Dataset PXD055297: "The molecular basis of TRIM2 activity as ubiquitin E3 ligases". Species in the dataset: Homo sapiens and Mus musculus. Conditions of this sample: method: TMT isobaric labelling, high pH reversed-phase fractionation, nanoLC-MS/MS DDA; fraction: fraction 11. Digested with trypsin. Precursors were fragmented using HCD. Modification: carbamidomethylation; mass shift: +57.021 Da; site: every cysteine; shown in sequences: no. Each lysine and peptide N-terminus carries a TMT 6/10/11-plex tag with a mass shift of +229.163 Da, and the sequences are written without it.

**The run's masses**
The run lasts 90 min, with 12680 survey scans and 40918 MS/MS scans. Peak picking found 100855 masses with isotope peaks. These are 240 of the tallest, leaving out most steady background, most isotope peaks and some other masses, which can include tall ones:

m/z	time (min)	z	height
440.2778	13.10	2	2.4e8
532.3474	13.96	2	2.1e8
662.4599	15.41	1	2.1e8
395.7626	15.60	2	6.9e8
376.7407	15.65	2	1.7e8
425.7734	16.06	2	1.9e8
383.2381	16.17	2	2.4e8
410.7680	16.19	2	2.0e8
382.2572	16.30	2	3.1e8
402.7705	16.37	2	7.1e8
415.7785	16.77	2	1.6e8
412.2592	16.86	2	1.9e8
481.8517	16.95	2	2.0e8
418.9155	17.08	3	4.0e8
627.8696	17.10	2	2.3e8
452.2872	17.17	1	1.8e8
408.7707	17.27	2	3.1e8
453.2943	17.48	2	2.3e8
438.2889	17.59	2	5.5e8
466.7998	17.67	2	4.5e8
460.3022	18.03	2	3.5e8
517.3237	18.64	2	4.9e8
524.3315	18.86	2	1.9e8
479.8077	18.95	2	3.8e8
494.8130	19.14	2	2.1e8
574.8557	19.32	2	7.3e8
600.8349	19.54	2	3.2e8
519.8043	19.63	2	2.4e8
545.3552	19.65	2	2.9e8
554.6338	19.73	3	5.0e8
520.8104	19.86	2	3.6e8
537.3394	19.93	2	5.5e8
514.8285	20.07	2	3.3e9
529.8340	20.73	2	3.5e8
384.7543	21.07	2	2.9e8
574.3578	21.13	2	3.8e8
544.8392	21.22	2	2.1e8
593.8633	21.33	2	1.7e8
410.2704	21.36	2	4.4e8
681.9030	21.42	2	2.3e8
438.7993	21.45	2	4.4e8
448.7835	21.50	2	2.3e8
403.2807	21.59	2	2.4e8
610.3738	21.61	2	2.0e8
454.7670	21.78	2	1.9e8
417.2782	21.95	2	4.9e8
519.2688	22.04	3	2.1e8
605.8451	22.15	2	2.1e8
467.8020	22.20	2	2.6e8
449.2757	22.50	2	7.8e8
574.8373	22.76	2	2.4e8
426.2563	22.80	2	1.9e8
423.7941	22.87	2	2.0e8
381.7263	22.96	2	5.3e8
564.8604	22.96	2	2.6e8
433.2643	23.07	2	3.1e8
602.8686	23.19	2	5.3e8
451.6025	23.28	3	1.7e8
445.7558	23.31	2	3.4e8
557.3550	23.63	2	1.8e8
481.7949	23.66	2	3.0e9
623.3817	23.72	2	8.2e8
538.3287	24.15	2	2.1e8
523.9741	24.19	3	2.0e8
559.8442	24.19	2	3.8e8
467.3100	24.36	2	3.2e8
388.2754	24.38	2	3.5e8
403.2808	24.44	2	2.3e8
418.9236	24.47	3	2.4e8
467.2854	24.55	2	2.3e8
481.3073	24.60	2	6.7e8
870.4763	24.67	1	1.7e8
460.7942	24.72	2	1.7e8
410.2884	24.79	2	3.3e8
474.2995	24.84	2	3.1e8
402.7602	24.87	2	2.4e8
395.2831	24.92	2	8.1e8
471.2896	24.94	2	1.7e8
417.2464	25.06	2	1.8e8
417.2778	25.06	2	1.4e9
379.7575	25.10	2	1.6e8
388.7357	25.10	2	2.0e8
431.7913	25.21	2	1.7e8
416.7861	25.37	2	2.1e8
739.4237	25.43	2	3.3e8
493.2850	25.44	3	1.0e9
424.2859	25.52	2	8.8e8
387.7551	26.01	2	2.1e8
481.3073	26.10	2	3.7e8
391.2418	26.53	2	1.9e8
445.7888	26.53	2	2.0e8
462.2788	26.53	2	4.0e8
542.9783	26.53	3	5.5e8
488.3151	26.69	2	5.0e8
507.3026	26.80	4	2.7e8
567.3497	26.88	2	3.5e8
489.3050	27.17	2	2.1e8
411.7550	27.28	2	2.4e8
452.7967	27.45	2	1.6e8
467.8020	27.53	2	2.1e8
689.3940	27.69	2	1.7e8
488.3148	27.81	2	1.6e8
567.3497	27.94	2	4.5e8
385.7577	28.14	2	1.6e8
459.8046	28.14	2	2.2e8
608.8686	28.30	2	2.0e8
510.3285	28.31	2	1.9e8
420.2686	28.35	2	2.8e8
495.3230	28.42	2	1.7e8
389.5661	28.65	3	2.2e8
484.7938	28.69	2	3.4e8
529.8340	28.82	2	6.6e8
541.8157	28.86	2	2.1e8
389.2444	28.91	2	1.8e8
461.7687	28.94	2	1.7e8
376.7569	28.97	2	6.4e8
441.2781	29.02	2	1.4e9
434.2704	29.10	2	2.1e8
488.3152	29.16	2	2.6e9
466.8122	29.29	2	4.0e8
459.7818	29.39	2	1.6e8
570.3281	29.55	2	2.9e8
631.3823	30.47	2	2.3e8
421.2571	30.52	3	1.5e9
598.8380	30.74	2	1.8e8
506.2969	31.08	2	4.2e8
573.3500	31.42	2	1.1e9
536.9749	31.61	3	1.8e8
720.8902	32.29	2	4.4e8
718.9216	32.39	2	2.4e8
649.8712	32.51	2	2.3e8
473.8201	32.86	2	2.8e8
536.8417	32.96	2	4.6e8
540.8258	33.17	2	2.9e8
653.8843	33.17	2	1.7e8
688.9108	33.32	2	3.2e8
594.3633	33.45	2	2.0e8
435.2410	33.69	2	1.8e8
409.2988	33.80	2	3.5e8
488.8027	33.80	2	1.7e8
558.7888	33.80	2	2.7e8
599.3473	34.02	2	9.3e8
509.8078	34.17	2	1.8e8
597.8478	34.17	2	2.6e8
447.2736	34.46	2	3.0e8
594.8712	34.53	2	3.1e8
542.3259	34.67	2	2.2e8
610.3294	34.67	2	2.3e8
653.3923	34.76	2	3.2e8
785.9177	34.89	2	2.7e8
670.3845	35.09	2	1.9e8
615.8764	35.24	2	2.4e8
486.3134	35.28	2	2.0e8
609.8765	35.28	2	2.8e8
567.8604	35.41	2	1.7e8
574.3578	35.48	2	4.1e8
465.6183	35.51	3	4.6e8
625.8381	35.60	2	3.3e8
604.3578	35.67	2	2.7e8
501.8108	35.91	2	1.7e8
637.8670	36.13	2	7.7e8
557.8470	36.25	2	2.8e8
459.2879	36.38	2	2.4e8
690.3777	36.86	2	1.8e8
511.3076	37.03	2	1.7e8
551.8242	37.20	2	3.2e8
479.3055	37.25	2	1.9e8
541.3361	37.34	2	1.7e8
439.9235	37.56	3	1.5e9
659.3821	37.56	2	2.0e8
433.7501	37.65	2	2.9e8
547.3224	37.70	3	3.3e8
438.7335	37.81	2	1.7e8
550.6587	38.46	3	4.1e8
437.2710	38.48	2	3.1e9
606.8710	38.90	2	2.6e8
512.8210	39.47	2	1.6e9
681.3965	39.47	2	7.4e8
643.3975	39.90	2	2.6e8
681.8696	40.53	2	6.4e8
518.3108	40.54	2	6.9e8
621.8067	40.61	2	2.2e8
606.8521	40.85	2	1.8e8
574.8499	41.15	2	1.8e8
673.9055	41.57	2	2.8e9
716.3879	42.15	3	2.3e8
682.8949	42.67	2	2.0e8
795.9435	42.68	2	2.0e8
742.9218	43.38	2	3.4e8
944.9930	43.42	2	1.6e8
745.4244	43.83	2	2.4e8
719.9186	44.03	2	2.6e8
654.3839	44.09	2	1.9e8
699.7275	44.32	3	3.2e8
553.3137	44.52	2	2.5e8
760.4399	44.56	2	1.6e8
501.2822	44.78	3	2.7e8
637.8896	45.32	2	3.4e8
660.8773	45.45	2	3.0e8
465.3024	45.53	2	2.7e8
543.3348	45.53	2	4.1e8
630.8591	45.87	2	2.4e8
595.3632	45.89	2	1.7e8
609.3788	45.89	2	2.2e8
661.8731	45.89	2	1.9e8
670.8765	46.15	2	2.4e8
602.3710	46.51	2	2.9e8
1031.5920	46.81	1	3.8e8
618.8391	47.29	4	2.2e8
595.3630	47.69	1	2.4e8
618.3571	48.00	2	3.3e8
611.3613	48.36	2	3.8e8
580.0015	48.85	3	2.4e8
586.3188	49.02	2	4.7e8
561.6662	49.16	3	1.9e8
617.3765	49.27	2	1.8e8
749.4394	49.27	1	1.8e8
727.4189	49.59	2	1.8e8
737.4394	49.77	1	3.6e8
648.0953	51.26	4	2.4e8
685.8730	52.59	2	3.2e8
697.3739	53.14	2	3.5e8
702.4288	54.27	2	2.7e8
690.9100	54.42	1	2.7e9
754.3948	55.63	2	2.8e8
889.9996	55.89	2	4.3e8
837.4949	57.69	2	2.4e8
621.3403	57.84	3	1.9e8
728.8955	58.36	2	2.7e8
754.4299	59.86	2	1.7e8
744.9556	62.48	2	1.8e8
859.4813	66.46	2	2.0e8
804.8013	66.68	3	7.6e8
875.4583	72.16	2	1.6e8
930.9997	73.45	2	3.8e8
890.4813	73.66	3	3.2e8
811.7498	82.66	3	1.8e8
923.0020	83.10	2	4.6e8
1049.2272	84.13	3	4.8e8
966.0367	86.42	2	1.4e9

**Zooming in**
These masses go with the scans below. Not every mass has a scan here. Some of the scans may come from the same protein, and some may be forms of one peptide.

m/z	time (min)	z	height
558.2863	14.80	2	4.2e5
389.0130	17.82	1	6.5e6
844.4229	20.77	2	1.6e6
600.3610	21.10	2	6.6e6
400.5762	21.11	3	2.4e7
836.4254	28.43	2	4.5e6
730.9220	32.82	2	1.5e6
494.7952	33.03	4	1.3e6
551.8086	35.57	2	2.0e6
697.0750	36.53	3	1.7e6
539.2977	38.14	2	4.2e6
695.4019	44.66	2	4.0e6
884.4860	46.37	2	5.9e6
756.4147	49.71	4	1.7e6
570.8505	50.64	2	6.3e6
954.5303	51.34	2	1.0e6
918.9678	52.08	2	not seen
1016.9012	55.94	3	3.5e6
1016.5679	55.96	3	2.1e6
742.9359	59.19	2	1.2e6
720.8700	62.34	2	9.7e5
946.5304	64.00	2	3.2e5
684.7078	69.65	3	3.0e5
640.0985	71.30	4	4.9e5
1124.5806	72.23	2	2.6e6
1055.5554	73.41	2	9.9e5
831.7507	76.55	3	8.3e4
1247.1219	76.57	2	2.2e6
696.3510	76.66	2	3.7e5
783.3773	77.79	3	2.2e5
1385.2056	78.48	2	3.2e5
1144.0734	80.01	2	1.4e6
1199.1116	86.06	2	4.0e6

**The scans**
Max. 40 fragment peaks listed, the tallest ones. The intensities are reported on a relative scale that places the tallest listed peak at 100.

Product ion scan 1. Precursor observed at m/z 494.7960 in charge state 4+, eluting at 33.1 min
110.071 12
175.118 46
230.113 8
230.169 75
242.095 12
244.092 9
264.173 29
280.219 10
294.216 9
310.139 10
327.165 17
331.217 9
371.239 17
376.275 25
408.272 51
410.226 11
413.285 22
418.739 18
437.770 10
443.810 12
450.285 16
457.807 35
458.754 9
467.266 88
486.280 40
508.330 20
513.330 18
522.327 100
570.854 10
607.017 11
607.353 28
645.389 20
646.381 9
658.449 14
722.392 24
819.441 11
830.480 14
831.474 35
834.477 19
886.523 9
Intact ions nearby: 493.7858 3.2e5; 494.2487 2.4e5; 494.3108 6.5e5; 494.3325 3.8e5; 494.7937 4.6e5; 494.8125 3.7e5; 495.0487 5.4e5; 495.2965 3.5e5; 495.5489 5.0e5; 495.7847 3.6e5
Fragment matches: 175.12: y1; 230.17: tag ion; 264.17: y4++; 294.22: b1++; 310.14: internal PPD; 371.24: y3; 408.27: b3++; 410.23: y7-NH3++; 418.74: y7++; 457.81: b4++; 458.75: y8-NH3++; 467.27: y8++; 522.33: b5++; 570.85: b6++; 722.39: y6-NH3; 819.44: y7-NH3
Best hit: KVEVEPPPDRPVR, 0.99

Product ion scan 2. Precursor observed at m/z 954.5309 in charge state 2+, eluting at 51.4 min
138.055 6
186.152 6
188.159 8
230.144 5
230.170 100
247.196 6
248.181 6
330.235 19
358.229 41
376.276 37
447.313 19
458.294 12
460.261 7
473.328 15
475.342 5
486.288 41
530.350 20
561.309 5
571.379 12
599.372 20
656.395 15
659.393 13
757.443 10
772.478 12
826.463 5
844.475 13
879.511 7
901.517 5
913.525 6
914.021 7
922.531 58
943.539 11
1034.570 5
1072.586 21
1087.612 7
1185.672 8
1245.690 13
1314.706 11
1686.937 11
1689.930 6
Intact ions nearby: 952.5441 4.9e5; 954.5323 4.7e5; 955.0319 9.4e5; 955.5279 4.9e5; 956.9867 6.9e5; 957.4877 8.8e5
Fragment matches: 230.17: tag ion; 330.24: a1; 358.23: b1; 376.28: y1; 447.31: y2; 458.29: a2; 486.29: b2; 530.35: y3-CH4SO; 571.38: a3; 599.37: b3; 656.40: b4; 659.39: y4-CH4SO; 757.44: b5; 772.48: y5-CH4SO; 826.46: b6-H2O; 844.48: b6; 901.52: y6-CH4SO; 922.53: parent-CH4SO++; 943.54: b7; 1072.59: b8; 1185.67: b9; 1245.69: y10-CH4SO; 1314.71: b10
Best hit: QQLGTSVELEM[Oxidation]AK, 0.99

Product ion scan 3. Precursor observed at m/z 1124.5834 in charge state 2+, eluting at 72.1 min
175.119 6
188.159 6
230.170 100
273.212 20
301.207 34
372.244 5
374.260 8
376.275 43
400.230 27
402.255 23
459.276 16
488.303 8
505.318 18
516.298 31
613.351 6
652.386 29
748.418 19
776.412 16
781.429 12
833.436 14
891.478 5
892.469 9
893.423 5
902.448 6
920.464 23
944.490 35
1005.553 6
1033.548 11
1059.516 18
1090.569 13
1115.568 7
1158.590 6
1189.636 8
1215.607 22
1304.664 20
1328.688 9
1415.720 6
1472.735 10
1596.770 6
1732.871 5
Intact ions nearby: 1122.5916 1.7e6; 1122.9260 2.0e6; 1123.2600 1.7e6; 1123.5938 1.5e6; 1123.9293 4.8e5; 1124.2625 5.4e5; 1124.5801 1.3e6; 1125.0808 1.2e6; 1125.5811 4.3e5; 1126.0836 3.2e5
Fragment matches: 230.17: tag ion; 273.21: a1; 301.21: b1; 374.26: a2; 376.28: y1; 402.26: b2; 459.28: b3; 488.30: a4; 505.32: y2; 516.30: b4; 613.35: b5; 652.39: y3; 748.42: a6; 776.41: b6; 781.43: y4; 833.44: b7; 892.47: a8; 902.45: b8-H2O; 920.46: b8; 944.49: y5; 1005.55: a9; 1033.55: b9; 1059.52: y6; 1090.57: b10; 1115.57: parent-H2O++; 1158.59: y7; 1189.64: b11; 1215.61: y8; 1304.66: b12; 1328.69: y9; 1415.72: y10; 1472.74: y11; 1596.77: b14; 1732.87: y13
Best hit: ATGGPYGSLGVDYEFEK, 0.99

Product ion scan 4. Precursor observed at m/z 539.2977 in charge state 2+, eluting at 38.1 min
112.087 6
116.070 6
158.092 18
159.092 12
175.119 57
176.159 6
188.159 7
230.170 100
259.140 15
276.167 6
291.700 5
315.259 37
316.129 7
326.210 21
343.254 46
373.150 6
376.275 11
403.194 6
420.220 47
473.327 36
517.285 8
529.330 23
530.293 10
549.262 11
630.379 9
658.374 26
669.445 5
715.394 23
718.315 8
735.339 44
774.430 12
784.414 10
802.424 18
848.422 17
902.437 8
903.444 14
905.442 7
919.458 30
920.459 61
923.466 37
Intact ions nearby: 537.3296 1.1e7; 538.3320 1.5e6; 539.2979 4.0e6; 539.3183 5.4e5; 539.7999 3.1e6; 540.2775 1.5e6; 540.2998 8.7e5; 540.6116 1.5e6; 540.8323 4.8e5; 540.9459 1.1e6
Fragment matches: 112.09: imm(R-NH3); 158.09: y1-NH3; 159.09: imm(W); 175.12: y1; 230.17: tag ion; 259.14: y2-NH3; 276.17: y2; 315.26: a1; 316.13: internal WE; 343.25: b1; 373.15: internal WEG; 403.19: y4-NH3; 420.22: y4; 529.33: b2; 530.29: parent-H2O++; 549.26: y5; 630.38: a3; 658.37: b3; 715.39: b4; 718.32: y6-NH3; 735.34: y6; 774.43: a5; 784.41: b5-H2O; 802.42: b5
Best hit: IWEGSTR, 0.99

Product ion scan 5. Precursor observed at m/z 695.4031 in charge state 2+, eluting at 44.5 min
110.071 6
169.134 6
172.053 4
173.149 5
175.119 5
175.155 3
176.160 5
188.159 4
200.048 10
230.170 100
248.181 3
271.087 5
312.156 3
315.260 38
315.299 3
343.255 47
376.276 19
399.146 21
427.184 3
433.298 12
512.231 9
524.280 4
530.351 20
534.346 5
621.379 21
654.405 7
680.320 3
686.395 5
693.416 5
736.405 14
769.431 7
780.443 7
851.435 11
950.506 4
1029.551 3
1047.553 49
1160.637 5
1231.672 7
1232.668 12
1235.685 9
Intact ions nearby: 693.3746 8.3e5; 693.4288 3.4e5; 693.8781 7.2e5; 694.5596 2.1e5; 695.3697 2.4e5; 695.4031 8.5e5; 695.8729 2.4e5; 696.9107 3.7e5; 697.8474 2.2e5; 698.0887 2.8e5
Fragment matches: 230.17: tag ion; 312.16: internal PVD; 315.26: a1; 343.26: b1; 376.28: y1; 427.18: internal PVDD; 433.30: y2; 524.28: y8++; 534.35: y3; 621.38: y4; 654.41: b4; 686.40: parent-H2O++; 736.41: y5; 769.43: b5; 851.44: y6; 950.51: y7; 1029.55: y8-H2O; 1047.55: y8
Best hit: LPVDDSTGK, 0.99

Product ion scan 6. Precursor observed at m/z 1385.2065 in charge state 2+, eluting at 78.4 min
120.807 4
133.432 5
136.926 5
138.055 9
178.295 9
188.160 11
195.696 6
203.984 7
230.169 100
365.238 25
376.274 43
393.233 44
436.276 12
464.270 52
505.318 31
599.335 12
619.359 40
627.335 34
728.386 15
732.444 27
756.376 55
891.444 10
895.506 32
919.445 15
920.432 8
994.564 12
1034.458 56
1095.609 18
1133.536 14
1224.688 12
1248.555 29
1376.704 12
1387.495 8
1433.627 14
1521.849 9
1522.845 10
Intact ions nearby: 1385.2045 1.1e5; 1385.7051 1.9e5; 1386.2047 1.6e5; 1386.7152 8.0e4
Fragment matches: 230.17: tag ion; 365.24: a1; 376.27: y1; 393.23: b1; 436.28: a2; 464.27: b2; 505.32: y2; 599.34: a3; 619.36: y3; 627.34: b3; 732.44: y4; 756.38: b4; 891.44: a5; 895.51: y5; 919.45: b5; 994.56: y6; 1034.46: b6; 1095.61: y7; 1133.54: b7; 1248.56: b8; 1376.70: parent-NH3++; 1433.63: b10; 1521.85: y11; 1522.85: y11 isotope
Best hit: YAYEYDVDGQLQTVYLNEK, 0.99

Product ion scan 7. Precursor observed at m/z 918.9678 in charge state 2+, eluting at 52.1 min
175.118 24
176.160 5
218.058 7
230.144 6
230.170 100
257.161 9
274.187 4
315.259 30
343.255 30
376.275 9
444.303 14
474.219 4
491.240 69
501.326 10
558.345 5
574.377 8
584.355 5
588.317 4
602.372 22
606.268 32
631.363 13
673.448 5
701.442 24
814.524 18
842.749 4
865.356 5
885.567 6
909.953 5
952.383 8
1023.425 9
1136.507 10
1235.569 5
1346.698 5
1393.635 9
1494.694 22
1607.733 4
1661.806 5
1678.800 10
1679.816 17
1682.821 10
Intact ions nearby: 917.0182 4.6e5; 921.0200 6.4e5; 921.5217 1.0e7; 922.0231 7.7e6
Fragment matches: 175.12: y1; 218.06: internal GC; 230.17: tag ion; 257.16: y2-NH3; 274.19: y2; 315.26: a1; 343.26: b1; 444.30: b2; 474.22: y4-NH3; 491.24: y4; 501.33: b3; 574.38: a4; 584.36: b4-H2O; 602.37: b4; 606.27: y5; 673.45: a5; 701.44: b5; 814.52: b6; 865.36: y8; 885.57: b7; 909.95: parent-H2O++; 952.38: y9; 1023.43: y10; 1136.51: y11; 1235.57: y12; 1346.70: b12; 1393.64: y14; 1494.69: y15
Best hit: ITGTVLASSGDDGCVR, 0.99

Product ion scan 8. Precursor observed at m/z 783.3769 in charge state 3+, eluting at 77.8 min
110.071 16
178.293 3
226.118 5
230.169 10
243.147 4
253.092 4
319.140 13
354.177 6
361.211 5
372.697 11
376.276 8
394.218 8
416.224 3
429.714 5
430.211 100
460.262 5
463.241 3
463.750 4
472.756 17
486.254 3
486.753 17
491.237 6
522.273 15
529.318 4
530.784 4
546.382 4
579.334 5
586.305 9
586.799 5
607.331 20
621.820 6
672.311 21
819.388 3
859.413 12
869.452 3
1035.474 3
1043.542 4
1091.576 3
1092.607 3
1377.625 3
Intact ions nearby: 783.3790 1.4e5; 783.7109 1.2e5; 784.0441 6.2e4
Fragment matches: 110.07: imm(H); 226.12: internal PGA; 230.17: tag ion; 253.09: internal HD; 319.14: y2; 354.18: internal PGAQ; 372.70: b4++; 430.21: b5++; 460.26: b2; 486.75: b6++; 491.24: internal PGAQH; 522.27: b7++; 579.33: a3; 586.31: b8++; 607.33: b3; 621.82: b9++; 672.31: y6; 819.39: y7; 859.41: b5; 1043.54: b7
Best hit: ETFHDIAQAASEFPGAQHY, 0.99

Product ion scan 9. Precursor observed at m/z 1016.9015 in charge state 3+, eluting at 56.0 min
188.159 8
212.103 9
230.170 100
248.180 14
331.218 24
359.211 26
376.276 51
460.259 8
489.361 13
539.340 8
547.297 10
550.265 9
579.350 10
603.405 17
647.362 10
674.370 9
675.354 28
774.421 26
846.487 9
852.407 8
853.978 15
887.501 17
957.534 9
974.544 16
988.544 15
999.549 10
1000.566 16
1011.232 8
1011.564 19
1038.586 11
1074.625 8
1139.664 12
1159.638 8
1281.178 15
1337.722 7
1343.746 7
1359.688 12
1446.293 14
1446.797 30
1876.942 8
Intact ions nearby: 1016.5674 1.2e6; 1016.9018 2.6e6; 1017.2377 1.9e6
Fragment matches: 212.10: internal PN; 230.17: tag ion; 331.22: a1; 359.21: b1; 376.28: y1; 460.26: b2; 489.36: y2; 547.30: b3; 550.27: internal PGPSPN; 603.41: y3; 647.36: b10-NH3++; 675.35: b4; 774.42: b5; 846.49: y5; 887.50: b6; 957.53: y6-NH3; 974.54: y6; 1139.66: b8-NH3
Best hit: ETSQVILRPGPSPNPTAVQNENLK as its M+1 isotope, 0.55; alternatively ETSQVILRPGPSPN[Deamidated]PTAVQNENLK, 0.25

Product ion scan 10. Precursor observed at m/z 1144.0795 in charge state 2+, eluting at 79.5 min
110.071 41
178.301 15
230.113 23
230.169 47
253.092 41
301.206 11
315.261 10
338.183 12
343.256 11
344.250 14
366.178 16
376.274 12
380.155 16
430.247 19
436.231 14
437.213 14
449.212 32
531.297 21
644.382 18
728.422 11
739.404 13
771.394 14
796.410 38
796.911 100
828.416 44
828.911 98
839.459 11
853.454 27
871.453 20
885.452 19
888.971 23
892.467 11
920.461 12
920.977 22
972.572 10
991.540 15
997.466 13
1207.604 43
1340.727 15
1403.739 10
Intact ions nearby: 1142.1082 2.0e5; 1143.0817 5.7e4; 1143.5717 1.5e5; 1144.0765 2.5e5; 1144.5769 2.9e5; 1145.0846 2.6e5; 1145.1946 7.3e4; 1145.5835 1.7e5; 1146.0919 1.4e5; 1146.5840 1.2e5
Fragment matches: 110.07: imm(H); 230.11: y2; 230.17: tag ion; 301.21: b1; 366.18: internal HDI; 430.25: b2; 437.21: internal HDIA; 449.21: internal DPVH; 531.30: b3; 644.38: b4; 828.42: b13++; 892.47: b6; 920.46: b15++; 991.54: b7; 1207.60: b9; 1403.74: b11
Best hit: AETLM[Oxidation]TVTDPVHDIAFAPN, 0.99

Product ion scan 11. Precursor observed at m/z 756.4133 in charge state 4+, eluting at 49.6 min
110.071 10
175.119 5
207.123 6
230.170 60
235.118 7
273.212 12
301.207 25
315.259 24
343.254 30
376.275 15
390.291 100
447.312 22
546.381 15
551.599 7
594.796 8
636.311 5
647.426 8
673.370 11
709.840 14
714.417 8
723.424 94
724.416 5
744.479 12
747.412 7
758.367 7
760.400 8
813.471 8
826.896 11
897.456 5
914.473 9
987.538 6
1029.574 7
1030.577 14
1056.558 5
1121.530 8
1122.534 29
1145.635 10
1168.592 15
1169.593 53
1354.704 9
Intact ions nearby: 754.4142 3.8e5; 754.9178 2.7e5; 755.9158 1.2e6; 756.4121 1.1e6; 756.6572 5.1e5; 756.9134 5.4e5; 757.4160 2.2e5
Fragment matches: 110.07: imm(H); 230.17: tag ion; 273.21: a1; 301.21: b1; 376.28: y1; 447.31: y2; 546.38: y3; 551.60: b13+++; 594.80: b9++; 636.31: b10-H2O++; 647.43: y4; 673.37: b5; 709.84: b11++; 744.48: y5; 758.37: b12++; 760.40: b6; 826.90: b13++; 897.46: b7
Best hit: ASGLDSHYQTEPHVLAGTANPTVAK, 0.90

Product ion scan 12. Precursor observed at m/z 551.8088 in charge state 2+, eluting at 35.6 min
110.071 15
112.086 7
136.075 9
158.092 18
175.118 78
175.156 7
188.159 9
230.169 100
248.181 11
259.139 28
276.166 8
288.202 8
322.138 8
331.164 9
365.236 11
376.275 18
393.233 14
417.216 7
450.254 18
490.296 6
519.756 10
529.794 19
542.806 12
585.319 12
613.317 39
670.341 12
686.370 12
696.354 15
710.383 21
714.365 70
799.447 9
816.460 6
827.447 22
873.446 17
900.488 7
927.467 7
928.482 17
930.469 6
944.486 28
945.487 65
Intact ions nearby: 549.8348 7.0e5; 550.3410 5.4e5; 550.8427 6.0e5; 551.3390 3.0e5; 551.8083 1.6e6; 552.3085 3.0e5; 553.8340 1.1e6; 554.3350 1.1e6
Fragment matches: 112.09: imm(R-NH3); 136.08: imm(Y); 158.09: y1-NH3; 175.12: y1; 230.17: tag ion; 259.14: y2-NH3; 276.17: y2; 322.14: internal GYT; 365.24: a1; 393.23: b1; 450.25: b2; 490.30: y4; 542.81: parent-H2O++; 585.32: a3; 613.32: b3; 686.37: a4; 696.35: b4-H2O; 710.38: y6; 714.37: b4; 827.45: b5
Best hit: YGYTITR, 0.99

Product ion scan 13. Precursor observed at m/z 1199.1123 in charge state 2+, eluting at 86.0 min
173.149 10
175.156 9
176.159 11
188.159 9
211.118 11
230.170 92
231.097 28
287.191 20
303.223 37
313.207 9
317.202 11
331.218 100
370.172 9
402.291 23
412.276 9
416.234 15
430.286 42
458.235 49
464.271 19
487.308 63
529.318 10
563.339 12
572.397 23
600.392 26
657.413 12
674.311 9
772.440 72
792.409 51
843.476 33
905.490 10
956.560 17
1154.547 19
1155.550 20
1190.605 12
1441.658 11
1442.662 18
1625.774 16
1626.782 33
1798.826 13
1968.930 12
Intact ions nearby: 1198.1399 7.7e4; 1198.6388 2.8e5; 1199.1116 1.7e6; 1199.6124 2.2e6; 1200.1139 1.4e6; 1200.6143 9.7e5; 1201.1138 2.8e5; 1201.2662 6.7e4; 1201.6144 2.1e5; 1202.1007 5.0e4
Fragment matches: 230.17: tag ion; 231.10: y2; 303.22: a1; 331.22: b1; 370.17: y3-NH3; 402.29: a2; 412.28: b2-H2O; 430.29: b2; 458.24: y4; 487.31: b3; 572.40: a4; 600.39: b4; 657.41: b5; 674.31: y6; 772.44: b6; 843.48: b7; 956.56: b8; 1154.55: y10; 1155.55: y10 isotope; 1190.61: parent-NH3++; 1441.66: y13; 1442.66: y13 isotope; 1625.77: y15
Best hit: TVGLGDAISAEGLFYSEARPD, 0.99

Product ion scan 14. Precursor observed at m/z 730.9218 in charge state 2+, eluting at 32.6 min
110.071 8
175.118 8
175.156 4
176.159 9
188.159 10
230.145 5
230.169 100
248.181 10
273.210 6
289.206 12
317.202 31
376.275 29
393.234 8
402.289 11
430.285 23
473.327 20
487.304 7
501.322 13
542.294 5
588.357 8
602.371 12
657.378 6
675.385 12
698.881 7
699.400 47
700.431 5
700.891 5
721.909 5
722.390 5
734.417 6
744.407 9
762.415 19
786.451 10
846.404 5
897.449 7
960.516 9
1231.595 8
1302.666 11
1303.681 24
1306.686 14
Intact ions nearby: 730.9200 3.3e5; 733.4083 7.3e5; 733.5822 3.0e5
Fragment matches: 230.17: tag ion; 289.21: a1; 317.20: b1; 376.28: y1; 402.29: a2; 430.29: b2; 473.33: a3; 487.30: y2-H2O; 501.32: b3; 588.36: b4; 602.37: y3; 657.38: b5-H2O; 675.39: b5; 721.91: parent-H2O++; 734.42: a6; 744.41: b6-H2O; 762.42: b6; 786.45: y5; 960.52: y7
Best hit: SLASSSPPEK, 0.95

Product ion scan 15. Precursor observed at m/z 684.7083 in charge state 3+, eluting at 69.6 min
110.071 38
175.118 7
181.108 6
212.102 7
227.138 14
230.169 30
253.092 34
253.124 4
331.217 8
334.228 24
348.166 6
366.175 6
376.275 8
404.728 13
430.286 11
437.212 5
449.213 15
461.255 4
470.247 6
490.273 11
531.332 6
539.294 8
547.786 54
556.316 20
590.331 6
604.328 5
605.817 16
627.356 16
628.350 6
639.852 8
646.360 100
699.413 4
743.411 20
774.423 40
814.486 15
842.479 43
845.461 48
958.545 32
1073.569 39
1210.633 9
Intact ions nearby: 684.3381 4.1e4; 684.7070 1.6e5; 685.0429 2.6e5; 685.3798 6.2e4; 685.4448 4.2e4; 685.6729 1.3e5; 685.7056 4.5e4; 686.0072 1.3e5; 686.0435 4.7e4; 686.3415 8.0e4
Fragment matches: 110.07: imm(H); 175.12: y1; 212.10: internal PN; 230.17: tag ion; 253.09: internal HD; 331.22: b1; 366.18: internal HDI; 430.29: b2; 437.21: internal HDIA; 449.21: internal DPVH; 490.27: b7++; 531.33: b3; 539.29: y5-NH3; 547.79: b8++; 556.32: y5; 604.33: b9++; 605.82: y11++; 627.36: y6; 628.35: b4-H2O; 639.85: b10++; 646.36: b4; 743.41: b5; 774.42: y7; 814.49: a6; 842.48: b6; 845.46: y8; 958.55: y9; 1073.57: y10; 1210.63: y11
Best hit: TVTDPVHDIAFAPNLGR, 0.99

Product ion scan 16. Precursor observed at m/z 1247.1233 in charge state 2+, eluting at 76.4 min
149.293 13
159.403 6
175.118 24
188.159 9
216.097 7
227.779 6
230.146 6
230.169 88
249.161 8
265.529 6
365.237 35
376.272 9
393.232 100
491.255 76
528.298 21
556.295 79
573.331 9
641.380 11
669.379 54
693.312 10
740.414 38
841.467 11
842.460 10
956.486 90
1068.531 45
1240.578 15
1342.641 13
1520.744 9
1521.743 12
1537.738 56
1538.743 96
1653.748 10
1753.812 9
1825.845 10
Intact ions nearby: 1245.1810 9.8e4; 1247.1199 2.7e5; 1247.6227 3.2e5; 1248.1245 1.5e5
Fragment matches: 175.12: y1; 216.10: internal TN; 230.17: tag ion; 365.24: a1; 393.23: b1; 491.26: y4; 528.30: a2; 556.30: b2; 641.38: a3; 669.38: b3; 693.31: y6; 740.41: b4; 841.47: b5; 956.49: b6; 1068.53: y9; 1240.58: y11; 1537.74: y14; 1538.74: y14 isotope; 1753.81: y16
Best hit: YYLATDPVTGDLYVSDTNTR, 0.99

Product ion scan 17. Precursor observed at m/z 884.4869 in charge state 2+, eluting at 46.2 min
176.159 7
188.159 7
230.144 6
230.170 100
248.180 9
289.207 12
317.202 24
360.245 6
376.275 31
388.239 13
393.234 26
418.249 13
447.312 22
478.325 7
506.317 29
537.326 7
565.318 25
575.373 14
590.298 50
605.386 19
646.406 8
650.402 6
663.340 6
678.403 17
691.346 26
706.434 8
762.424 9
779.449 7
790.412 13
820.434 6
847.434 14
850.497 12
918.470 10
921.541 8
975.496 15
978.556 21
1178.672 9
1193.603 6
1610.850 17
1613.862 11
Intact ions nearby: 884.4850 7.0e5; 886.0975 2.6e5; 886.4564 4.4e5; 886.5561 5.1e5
Fragment matches: 230.17: tag ion; 289.21: a1; 317.20: b1; 360.25: a2; 376.28: y1; 388.24: b2; 447.31: y2; 575.37: y3; 590.30: b4; 646.41: y4; 691.35: b5; 762.42: a6; 790.41: b6; 847.43: b7; 850.50: y6; 918.47: b8; 921.54: y7; 975.50: b9; 978.56: y8; 1178.67: y10; 1193.60: b11
Best hit: SASDTVGAGFAQAK, 0.99

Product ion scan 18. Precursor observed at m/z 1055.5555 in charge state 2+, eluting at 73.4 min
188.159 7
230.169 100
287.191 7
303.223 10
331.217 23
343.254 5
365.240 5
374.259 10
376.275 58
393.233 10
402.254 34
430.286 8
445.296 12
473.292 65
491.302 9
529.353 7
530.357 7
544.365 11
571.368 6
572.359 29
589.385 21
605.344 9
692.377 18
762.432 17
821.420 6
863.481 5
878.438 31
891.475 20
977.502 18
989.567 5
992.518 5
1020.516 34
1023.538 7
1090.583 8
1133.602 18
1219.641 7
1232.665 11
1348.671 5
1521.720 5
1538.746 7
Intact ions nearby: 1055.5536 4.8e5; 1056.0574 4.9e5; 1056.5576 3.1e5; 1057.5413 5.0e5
Fragment matches: 230.17: tag ion; 303.22: a1; 331.22: b1; 374.26: a2; 376.28: y1; 402.25: b2; 445.30: a3; 473.29: b3; 491.30: y2; 544.37: a4; 572.36: b4; 605.34: y3; 692.38: y4; 762.43: b5; 821.42: y5; 863.48: a6; 878.44: y6; 891.48: b6; 977.50: y7; 992.52: a7; 1020.52: b7; 1090.58: y8; 1133.60: b8; 1219.64: y9; 1232.67: b9; 1348.67: y10; 1521.72: y11-NH3; 1538.75: y11
Best hit: TAAVW[Trp->Kynurenin]EEIVGESNDK, 0.90

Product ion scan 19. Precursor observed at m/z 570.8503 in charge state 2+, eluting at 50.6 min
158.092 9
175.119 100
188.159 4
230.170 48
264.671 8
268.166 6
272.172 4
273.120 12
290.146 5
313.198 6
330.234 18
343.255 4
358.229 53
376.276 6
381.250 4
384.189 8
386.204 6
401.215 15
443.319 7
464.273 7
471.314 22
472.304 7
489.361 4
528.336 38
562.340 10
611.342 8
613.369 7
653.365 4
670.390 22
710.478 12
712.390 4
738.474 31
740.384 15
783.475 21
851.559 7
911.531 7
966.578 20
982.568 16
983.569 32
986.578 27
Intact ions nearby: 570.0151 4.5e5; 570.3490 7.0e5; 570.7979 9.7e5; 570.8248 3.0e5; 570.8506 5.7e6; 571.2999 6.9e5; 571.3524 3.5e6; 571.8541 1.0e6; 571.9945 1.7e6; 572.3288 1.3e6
Fragment matches: 158.09: y1-NH3; 175.12: y1; 230.17: tag ion; 268.17: internal IGP; 273.12: y2-NH3; 290.15: y2; 330.23: a1; 358.23: b1; 381.25: internal IGPL; 386.20: y3-NH3; 443.32: a2; 471.31: b2; 528.34: b3; 562.34: parent-NH3++; 613.37: y5; 653.37: y6-NH3; 670.39: y6; 710.48: a5; 738.47: b5; 783.48: y7; 851.56: b6; 966.58: b7
Best hit: QIGPLIDR, 0.98

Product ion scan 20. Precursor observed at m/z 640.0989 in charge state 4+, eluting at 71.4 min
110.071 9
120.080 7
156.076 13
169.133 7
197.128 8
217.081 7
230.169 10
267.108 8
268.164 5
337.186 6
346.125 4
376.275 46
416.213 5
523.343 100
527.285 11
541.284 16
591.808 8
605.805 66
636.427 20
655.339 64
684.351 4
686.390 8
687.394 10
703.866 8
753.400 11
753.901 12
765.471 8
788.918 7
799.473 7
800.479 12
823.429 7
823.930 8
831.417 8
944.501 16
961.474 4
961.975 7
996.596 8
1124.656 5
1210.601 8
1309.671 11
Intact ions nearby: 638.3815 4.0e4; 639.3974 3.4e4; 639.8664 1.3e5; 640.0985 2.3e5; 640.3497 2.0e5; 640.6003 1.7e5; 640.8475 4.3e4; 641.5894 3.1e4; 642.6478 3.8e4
Fragment matches: 110.07: imm(H); 120.08: imm(F); 169.13: internal VP-CO; 197.13: internal VP; 217.08: internal SE; 230.17: tag ion; 267.11: internal HE; 268.16: internal PVA; 346.13: internal SEE; 376.28: y1; 416.21: b5++; 523.34: y2; 541.28: b7++; 605.81: b8++; 636.43: y3; 655.34: b9++; 684.35: b4; 703.87: b10++; 753.40: b11++; 753.90: b11++ isotope; 765.47: y4; 788.92: b12++; 823.43: b13-H2O++; 823.93: b13-H2O++ isotope; 831.42: b5; 944.50: b6; 961.47: b15++; 961.98: b15++ isotope; 1210.60: b8; 1309.67: b9
Best hit: STHEFLHEVPVASEEIFK, 0.99

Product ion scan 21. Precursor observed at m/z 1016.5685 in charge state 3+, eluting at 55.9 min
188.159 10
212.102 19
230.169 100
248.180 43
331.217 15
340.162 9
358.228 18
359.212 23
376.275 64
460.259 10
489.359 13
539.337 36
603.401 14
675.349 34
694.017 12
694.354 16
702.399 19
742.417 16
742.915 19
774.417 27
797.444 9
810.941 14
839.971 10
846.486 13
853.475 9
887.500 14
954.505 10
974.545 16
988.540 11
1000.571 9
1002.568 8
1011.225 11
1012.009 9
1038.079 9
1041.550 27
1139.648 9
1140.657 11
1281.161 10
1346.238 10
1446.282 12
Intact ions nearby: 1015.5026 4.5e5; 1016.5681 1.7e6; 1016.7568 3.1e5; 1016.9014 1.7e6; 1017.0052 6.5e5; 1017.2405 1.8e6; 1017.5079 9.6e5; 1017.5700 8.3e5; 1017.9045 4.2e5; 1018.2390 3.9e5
Fragment matches: 230.17: tag ion; 331.22: a1; 359.21: b1; 376.28: y1; 460.26: b2; 489.36: y2; 603.40: y3; 675.35: b4; 774.42: b5; 846.49: y5; 853.48: b14++; 887.50: b6; 974.55: y6
Best hit: ETSQVILRPGPSPNPTAVQNENLK, 0.99

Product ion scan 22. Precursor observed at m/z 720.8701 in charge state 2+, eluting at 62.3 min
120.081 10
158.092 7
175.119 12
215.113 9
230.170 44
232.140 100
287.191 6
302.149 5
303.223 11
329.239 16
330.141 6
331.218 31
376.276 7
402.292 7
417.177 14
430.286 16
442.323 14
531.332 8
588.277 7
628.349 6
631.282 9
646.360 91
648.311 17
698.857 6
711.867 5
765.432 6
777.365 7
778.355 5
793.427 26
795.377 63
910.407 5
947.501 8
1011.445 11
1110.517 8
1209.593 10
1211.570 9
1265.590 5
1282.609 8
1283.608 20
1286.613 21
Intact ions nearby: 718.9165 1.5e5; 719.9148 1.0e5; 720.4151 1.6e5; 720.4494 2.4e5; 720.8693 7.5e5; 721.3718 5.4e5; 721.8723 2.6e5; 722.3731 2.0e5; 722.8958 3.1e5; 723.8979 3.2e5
Fragment matches: 120.08: imm(F); 158.09: y1-NH3; 175.12: y1; 215.11: y2-NH3; 230.17: tag ion; 232.14: y2; 302.15: internal FPG; 303.22: a1; 330.14: y3-NH3; 331.22: b1; 402.29: a2; 417.18: internal DFPG; 430.29: b2; 531.33: b3; 628.35: b4-H2O; 631.28: y6-NH3; 646.36: b4; 648.31: y6; 711.87: parent-H2O++; 765.43: a5; 777.37: y7-H2O; 778.36: y7-NH3; 793.43: b5; 795.38: y7; 910.41: y8; 947.50: b7; 1011.45: y9; 1110.52: y10; 1209.59: b9
Best hit: TVTDFPGFDGR, 0.99

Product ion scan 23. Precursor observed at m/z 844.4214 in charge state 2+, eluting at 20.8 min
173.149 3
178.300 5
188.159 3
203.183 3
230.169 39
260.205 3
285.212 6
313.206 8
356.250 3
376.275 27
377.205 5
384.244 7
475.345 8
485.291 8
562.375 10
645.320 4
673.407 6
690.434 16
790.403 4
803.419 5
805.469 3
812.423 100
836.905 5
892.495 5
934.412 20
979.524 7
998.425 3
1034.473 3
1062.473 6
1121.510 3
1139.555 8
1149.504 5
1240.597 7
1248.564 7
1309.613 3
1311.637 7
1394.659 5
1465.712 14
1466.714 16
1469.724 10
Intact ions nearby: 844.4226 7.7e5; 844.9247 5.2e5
Fragment matches: 230.17: tag ion; 376.28: y1; 377.21: b1; 384.24: b2-CH4SO; 475.35: y2; 485.29: b3-CH4SO; 562.38: y3; 645.32: b4-CH4SO; 673.41: y4-NH3; 690.43: y4; 805.47: y5; 812.42: parent-CH4SO++; 892.50: y6; 934.41: b7-CH4SO; 979.52: y7; 1062.47: b8-CH4SO; 1139.56: y8; 1149.50: b9-CH4SO; 1240.60: y9; 1248.56: b10-CH4SO; 1311.64: y10
Best hit: M[Oxidation]ATCSSDQSVK, 0.99

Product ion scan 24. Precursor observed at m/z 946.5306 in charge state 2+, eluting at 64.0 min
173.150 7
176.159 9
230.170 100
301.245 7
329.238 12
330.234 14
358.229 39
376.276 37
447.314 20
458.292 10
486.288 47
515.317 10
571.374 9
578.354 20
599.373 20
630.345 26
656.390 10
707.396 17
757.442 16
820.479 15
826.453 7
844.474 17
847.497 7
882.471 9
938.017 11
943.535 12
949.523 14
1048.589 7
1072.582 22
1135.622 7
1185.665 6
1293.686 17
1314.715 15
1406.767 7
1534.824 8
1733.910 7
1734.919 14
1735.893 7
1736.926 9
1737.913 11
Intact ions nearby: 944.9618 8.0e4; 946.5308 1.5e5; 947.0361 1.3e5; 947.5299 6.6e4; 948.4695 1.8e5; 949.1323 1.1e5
Compared with scan 2, this peptide measures about 16.00 Da lighter. Shared peaks include scan 2's b5, b6, b7, b8, b9, b10, y1 and y2.
Fragment matches: 230.17: tag ion; 330.23: a1; 358.23: b1; 376.28: y1; 447.31: y2; 458.29: a2; 486.29: b2; 571.37: a3; 578.35: y3; 599.37: b3; 656.39: b4; 707.40: y4; 757.44: b5; 820.48: y5; 826.45: b6-H2O; 844.47: b6; 938.02: parent-NH3++; 943.54: b7; 949.52: y6; 1048.59: y7; 1072.58: b8; 1135.62: y8; 1185.67: b9; 1293.69: y10; 1314.72: b10; 1406.77: y11; 1534.82: y12
Best hit: QQLGTSVELEMAK, 0.99

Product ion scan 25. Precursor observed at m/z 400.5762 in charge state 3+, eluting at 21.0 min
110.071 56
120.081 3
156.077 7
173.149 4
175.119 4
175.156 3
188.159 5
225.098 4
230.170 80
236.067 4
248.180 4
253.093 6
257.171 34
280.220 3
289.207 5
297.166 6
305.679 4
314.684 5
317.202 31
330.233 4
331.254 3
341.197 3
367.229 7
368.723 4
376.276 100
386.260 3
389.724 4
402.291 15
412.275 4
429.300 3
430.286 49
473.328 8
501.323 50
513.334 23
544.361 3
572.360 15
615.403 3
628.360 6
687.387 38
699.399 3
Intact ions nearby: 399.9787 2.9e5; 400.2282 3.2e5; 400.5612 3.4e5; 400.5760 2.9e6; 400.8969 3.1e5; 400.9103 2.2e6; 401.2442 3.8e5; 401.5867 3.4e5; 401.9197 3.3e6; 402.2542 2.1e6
Fragment matches: 110.07: imm(H); 225.10: internal DH-CO; 230.17: tag ion; 253.09: internal DH; 257.17: y2++; 289.21: a1; 305.68: y3-H2O++; 314.68: y3++; 317.20: b1; 341.20: y4-H2O++; 376.28: y1; 402.29: a2; 412.28: b2-H2O; 430.29: b2; 473.33: a3; 501.32: b3; 513.33: y2; 572.36: b4; 628.36: y3; 687.39: b5; 699.40: y4
Best hit: SIAADHK, 0.99

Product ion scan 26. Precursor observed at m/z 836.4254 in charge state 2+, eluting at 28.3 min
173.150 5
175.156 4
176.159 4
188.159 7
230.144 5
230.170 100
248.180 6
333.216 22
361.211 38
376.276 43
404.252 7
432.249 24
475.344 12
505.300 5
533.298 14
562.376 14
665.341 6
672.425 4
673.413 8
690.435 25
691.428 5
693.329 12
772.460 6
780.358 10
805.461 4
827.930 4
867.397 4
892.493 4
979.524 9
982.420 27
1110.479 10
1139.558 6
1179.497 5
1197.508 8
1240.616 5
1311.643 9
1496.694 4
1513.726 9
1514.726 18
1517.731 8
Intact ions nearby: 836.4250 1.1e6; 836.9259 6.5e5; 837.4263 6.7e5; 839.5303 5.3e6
Relative to scan 23, this peptide measures about 15.99 Da lighter. The peaks in common include scan 23's y3, y4, y5, y6, y7, y8, y9 and y10. Moved by the same mass: scan 23's b1 to 361.21.
Fragment matches: 230.17: tag ion; 333.22: a1; 361.21: b1; 376.28: y1; 404.25: a2; 432.25: b2; 475.34: y2; 505.30: a3; 533.30: b3; 562.38: y3; 672.43: y4-H2O; 673.41: y4-NH3; 690.44: y4; 693.33: b4; 780.36: b5; 805.46: y5; 867.40: b6; 892.49: y6; 979.52: y7; 982.42: b7; 1110.48: b8; 1139.56: y8; 1179.50: b9-H2O; 1197.51: b9; 1240.62: y9; 1311.64: y10
Best hit: MATCSSDQSVK, 0.99

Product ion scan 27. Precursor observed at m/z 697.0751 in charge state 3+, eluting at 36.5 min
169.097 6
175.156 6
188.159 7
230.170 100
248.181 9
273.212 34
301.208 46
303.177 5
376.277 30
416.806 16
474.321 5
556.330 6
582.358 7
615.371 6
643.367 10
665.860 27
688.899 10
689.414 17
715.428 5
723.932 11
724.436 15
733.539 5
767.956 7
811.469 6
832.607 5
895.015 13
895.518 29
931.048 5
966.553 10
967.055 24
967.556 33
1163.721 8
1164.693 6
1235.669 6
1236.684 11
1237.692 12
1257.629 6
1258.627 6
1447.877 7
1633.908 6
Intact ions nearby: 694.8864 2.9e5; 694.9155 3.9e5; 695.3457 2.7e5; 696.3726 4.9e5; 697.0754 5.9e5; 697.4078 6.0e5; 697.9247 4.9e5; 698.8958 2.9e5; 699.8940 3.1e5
Fragment matches: 230.17: tag ion; 273.21: a1; 301.21: b1; 376.28: y1; 416.81: y3++; 474.32: y4++; 556.33: b4; 582.36: y6++; 615.37: a5; 643.37: b5; 715.43: y9-NH3++; 723.93: y9++; 724.44: y9++ isotope; 733.54: y2; 832.61: y3; 895.02: y13++; 1163.72: y6; 1257.63: b11; 1258.63: b11 isotope
Best hit: APASSPSVSEDVKK, 0.99

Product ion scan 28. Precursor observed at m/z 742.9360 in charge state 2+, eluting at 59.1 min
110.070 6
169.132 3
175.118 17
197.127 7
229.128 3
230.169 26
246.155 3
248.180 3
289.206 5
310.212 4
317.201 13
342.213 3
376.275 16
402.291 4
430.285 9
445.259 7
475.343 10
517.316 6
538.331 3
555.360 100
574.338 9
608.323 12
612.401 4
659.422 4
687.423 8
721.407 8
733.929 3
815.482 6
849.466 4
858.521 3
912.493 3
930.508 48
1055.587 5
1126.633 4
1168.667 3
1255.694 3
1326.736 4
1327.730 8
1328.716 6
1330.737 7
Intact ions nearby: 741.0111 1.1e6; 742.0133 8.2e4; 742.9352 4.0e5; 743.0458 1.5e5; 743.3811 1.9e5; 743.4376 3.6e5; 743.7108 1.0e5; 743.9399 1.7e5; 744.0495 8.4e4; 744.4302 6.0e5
Fragment matches: 169.13: internal PV-CO; 175.12: y1; 197.13: internal PV; 229.13: y2-NH3; 230.17: tag ion; 246.16: y2; 289.21: a1; 310.21: internal PVI; 317.20: b1; 342.21: y3-NH3; 402.29: a2; 430.29: b2; 517.32: b3; 538.33: y5-NH3; 555.36: y5; 574.34: b4; 687.42: b5; 733.93: parent-H2O++; 815.48: b6; 912.49: b7-H2O; 930.51: b7; 1055.59: y10; 1126.63: b9; 1168.67: y11
Best hit: SLSGLQDPVIAR, 0.99

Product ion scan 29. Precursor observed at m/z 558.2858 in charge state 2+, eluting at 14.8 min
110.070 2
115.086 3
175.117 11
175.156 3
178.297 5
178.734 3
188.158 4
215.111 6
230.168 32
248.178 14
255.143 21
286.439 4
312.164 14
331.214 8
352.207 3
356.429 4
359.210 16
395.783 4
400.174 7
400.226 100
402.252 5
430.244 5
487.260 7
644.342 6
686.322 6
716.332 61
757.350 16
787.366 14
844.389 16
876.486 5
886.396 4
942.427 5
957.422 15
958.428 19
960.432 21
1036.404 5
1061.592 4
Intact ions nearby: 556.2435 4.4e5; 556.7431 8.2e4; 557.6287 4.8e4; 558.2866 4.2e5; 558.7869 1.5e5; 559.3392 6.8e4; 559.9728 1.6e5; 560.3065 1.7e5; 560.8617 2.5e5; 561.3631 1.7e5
Fragment matches: 175.12: y1; 230.17: tag ion; 255.14: y2-NH3; 312.16: y3-NH3; 331.21: a1; 359.21: b1; 400.23: y4; 402.25: a2; 430.24: b2; 487.26: b3; 686.32: y8; 716.33: b6; 757.35: y9; 787.37: b7; 844.39: b8
Best hit: EAGGGDAGPR, 0.98

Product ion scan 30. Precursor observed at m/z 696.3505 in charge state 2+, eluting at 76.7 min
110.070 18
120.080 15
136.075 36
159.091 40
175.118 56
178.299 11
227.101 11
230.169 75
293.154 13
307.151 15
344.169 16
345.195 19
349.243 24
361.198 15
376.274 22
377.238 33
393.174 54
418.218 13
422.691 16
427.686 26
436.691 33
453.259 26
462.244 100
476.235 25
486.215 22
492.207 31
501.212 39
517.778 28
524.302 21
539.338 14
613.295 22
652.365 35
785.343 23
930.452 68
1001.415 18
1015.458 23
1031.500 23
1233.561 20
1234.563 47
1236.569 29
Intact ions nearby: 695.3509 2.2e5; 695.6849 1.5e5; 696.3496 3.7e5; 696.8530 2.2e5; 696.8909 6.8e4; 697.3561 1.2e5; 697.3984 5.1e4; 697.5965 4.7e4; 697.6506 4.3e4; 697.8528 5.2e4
Fragment matches: 120.08: imm(F); 136.08: imm(Y); 159.09: imm(W); 175.12: y1; 230.17: tag ion; 344.17: y2-NH3; 349.24: a1; 361.20: y2; 377.24: b1; 462.24: y3; 524.30: b2; 652.37: b3; 930.45: b5; 1015.46: y7; 1031.50: b6
Best hit: FFQYDTWR, 0.99

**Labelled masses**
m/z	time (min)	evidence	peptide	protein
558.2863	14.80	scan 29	EAGGGDAGPR	Hspa12a
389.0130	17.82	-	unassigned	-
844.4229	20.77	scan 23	M[Oxidation]ATCSSDQSVK	Seh1l
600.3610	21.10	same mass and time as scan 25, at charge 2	SIAADHK	Seh1l
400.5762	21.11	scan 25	SIAADHK	Seh1l
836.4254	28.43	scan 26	MATCSSDQSVK	Seh1l
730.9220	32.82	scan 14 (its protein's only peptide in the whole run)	SLASSSPPEK	Asxl3 (rests on one peptide)
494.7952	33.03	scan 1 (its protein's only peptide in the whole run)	KVEVEPPPDRPVR	Brd9 (rests on one peptide)
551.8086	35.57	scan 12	YGYTITR	Tenm3 (or a close relative)
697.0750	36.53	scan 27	APASSPSVSEDVKK	Slc4a1ap
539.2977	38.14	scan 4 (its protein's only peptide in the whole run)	IWEGSTR	Prkcd (rests on one peptide)
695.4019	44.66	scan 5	LPVDDSTGK	Slc4a1ap
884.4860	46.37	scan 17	SASDTVGAGFAQAK	Hspa12a
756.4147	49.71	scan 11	ASGLDSHYQTEPHVLAGTANPTVAK	Tenm3
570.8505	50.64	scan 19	QIGPLIDR	Tenm3 (or a close relative)
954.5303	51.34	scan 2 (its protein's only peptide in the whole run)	QQLGTSVELEM[Oxidation]AK	Tmod3 (rests on one peptide)
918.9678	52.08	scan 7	ITGTVLASSGDDGCVR	Seh1l
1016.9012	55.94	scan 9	ETSQVILRPGPSPNPTAVQNENLK as its M+1 isotope (uncertain)	Kidins220, if the peptide is right
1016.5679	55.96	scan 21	ETSQVILRPGPSPNPTAVQNENLK	Kidins220
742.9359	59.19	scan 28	SLSGLQDPVIAR	Kidins220
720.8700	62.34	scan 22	TVTDFPGFDGR	Anxa5
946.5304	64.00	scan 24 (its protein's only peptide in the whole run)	QQLGTSVELEMAK	Tmod3 (rests on one peptide)
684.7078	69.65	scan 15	TVTDPVHDIAFAPNLGR	Seh1l
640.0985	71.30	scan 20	STHEFLHEVPVASEEIFK	Vps16
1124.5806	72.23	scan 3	ATGGPYGSLGVDYEFEK	Hspa12a
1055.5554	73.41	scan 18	TAAVW[Trp->Kynurenin]EEIVGESNDK	Seh1l
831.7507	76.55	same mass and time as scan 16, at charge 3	YYLATDPVTGDLYVSDTNTR	Tenm3
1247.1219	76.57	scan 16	YYLATDPVTGDLYVSDTNTR	Tenm3
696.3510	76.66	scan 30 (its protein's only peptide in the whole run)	FFQYDTWR	Igf2 (rests on one peptide)
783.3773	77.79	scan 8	ETFHDIAQAASEFPGAQHY	Adpgk
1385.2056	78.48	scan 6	YAYEYDVDGQLQTVYLNEK	Tenm3
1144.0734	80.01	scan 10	AETLM[Oxidation]TVTDPVHDIAFAPN	Seh1l
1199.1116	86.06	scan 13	TVGLGDAISAEGLFYSEARPD	Adpgk

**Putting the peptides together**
- Scans 3, 17 and 29: 3 peptides of Heat shock 70 kDa protein 12A (Hspa12a, Q8K0U4). These scans cover residues 5-14, 267-280 and 341-357 of its 675 residues.
- Scans 5 and 27: 2 peptides of Solute carrier family 4 (anion exchanger), member 1, adaptor protein (Slc4a1ap, E9PX68). These scans cover residues 35-48 and 349-357 of its 744 residues.
- Scans 6, 11, 12, 16 and 19: 5 peptides of Teneurin-3 (Tenm3, Q9WTS6). These scans cover residues 901-907, 1233-1252, 1725-1749, 2011-2018 and 2144-2162 of its 2715 residues. 2 of the peptides could also come from a close relative.
- Scans 7, 10, 15, 18, 23, 25 and 26: 6 peptides of Nucleoporin SEH1 (Seh1l, Q8R2U0). These scans cover residues 6-12, 27-37, 82-96, 212-233 and 288-303 of its 360 residues.
- Scans 8 and 13: 2 peptides of ADP-dependent glucokinase (Adpgk, Q8VDL4). These scans cover residues 137-155 and 476-496 of its 496 residues.
- Scans 21 and 28: 2 peptides of Kinase D-interacting substrate of 220 kDa (Kidins220, E9Q9B7). These scans cover residues 1654-1665 and 1730-1753 of its 1793 residues. Scan 9 may belong here too.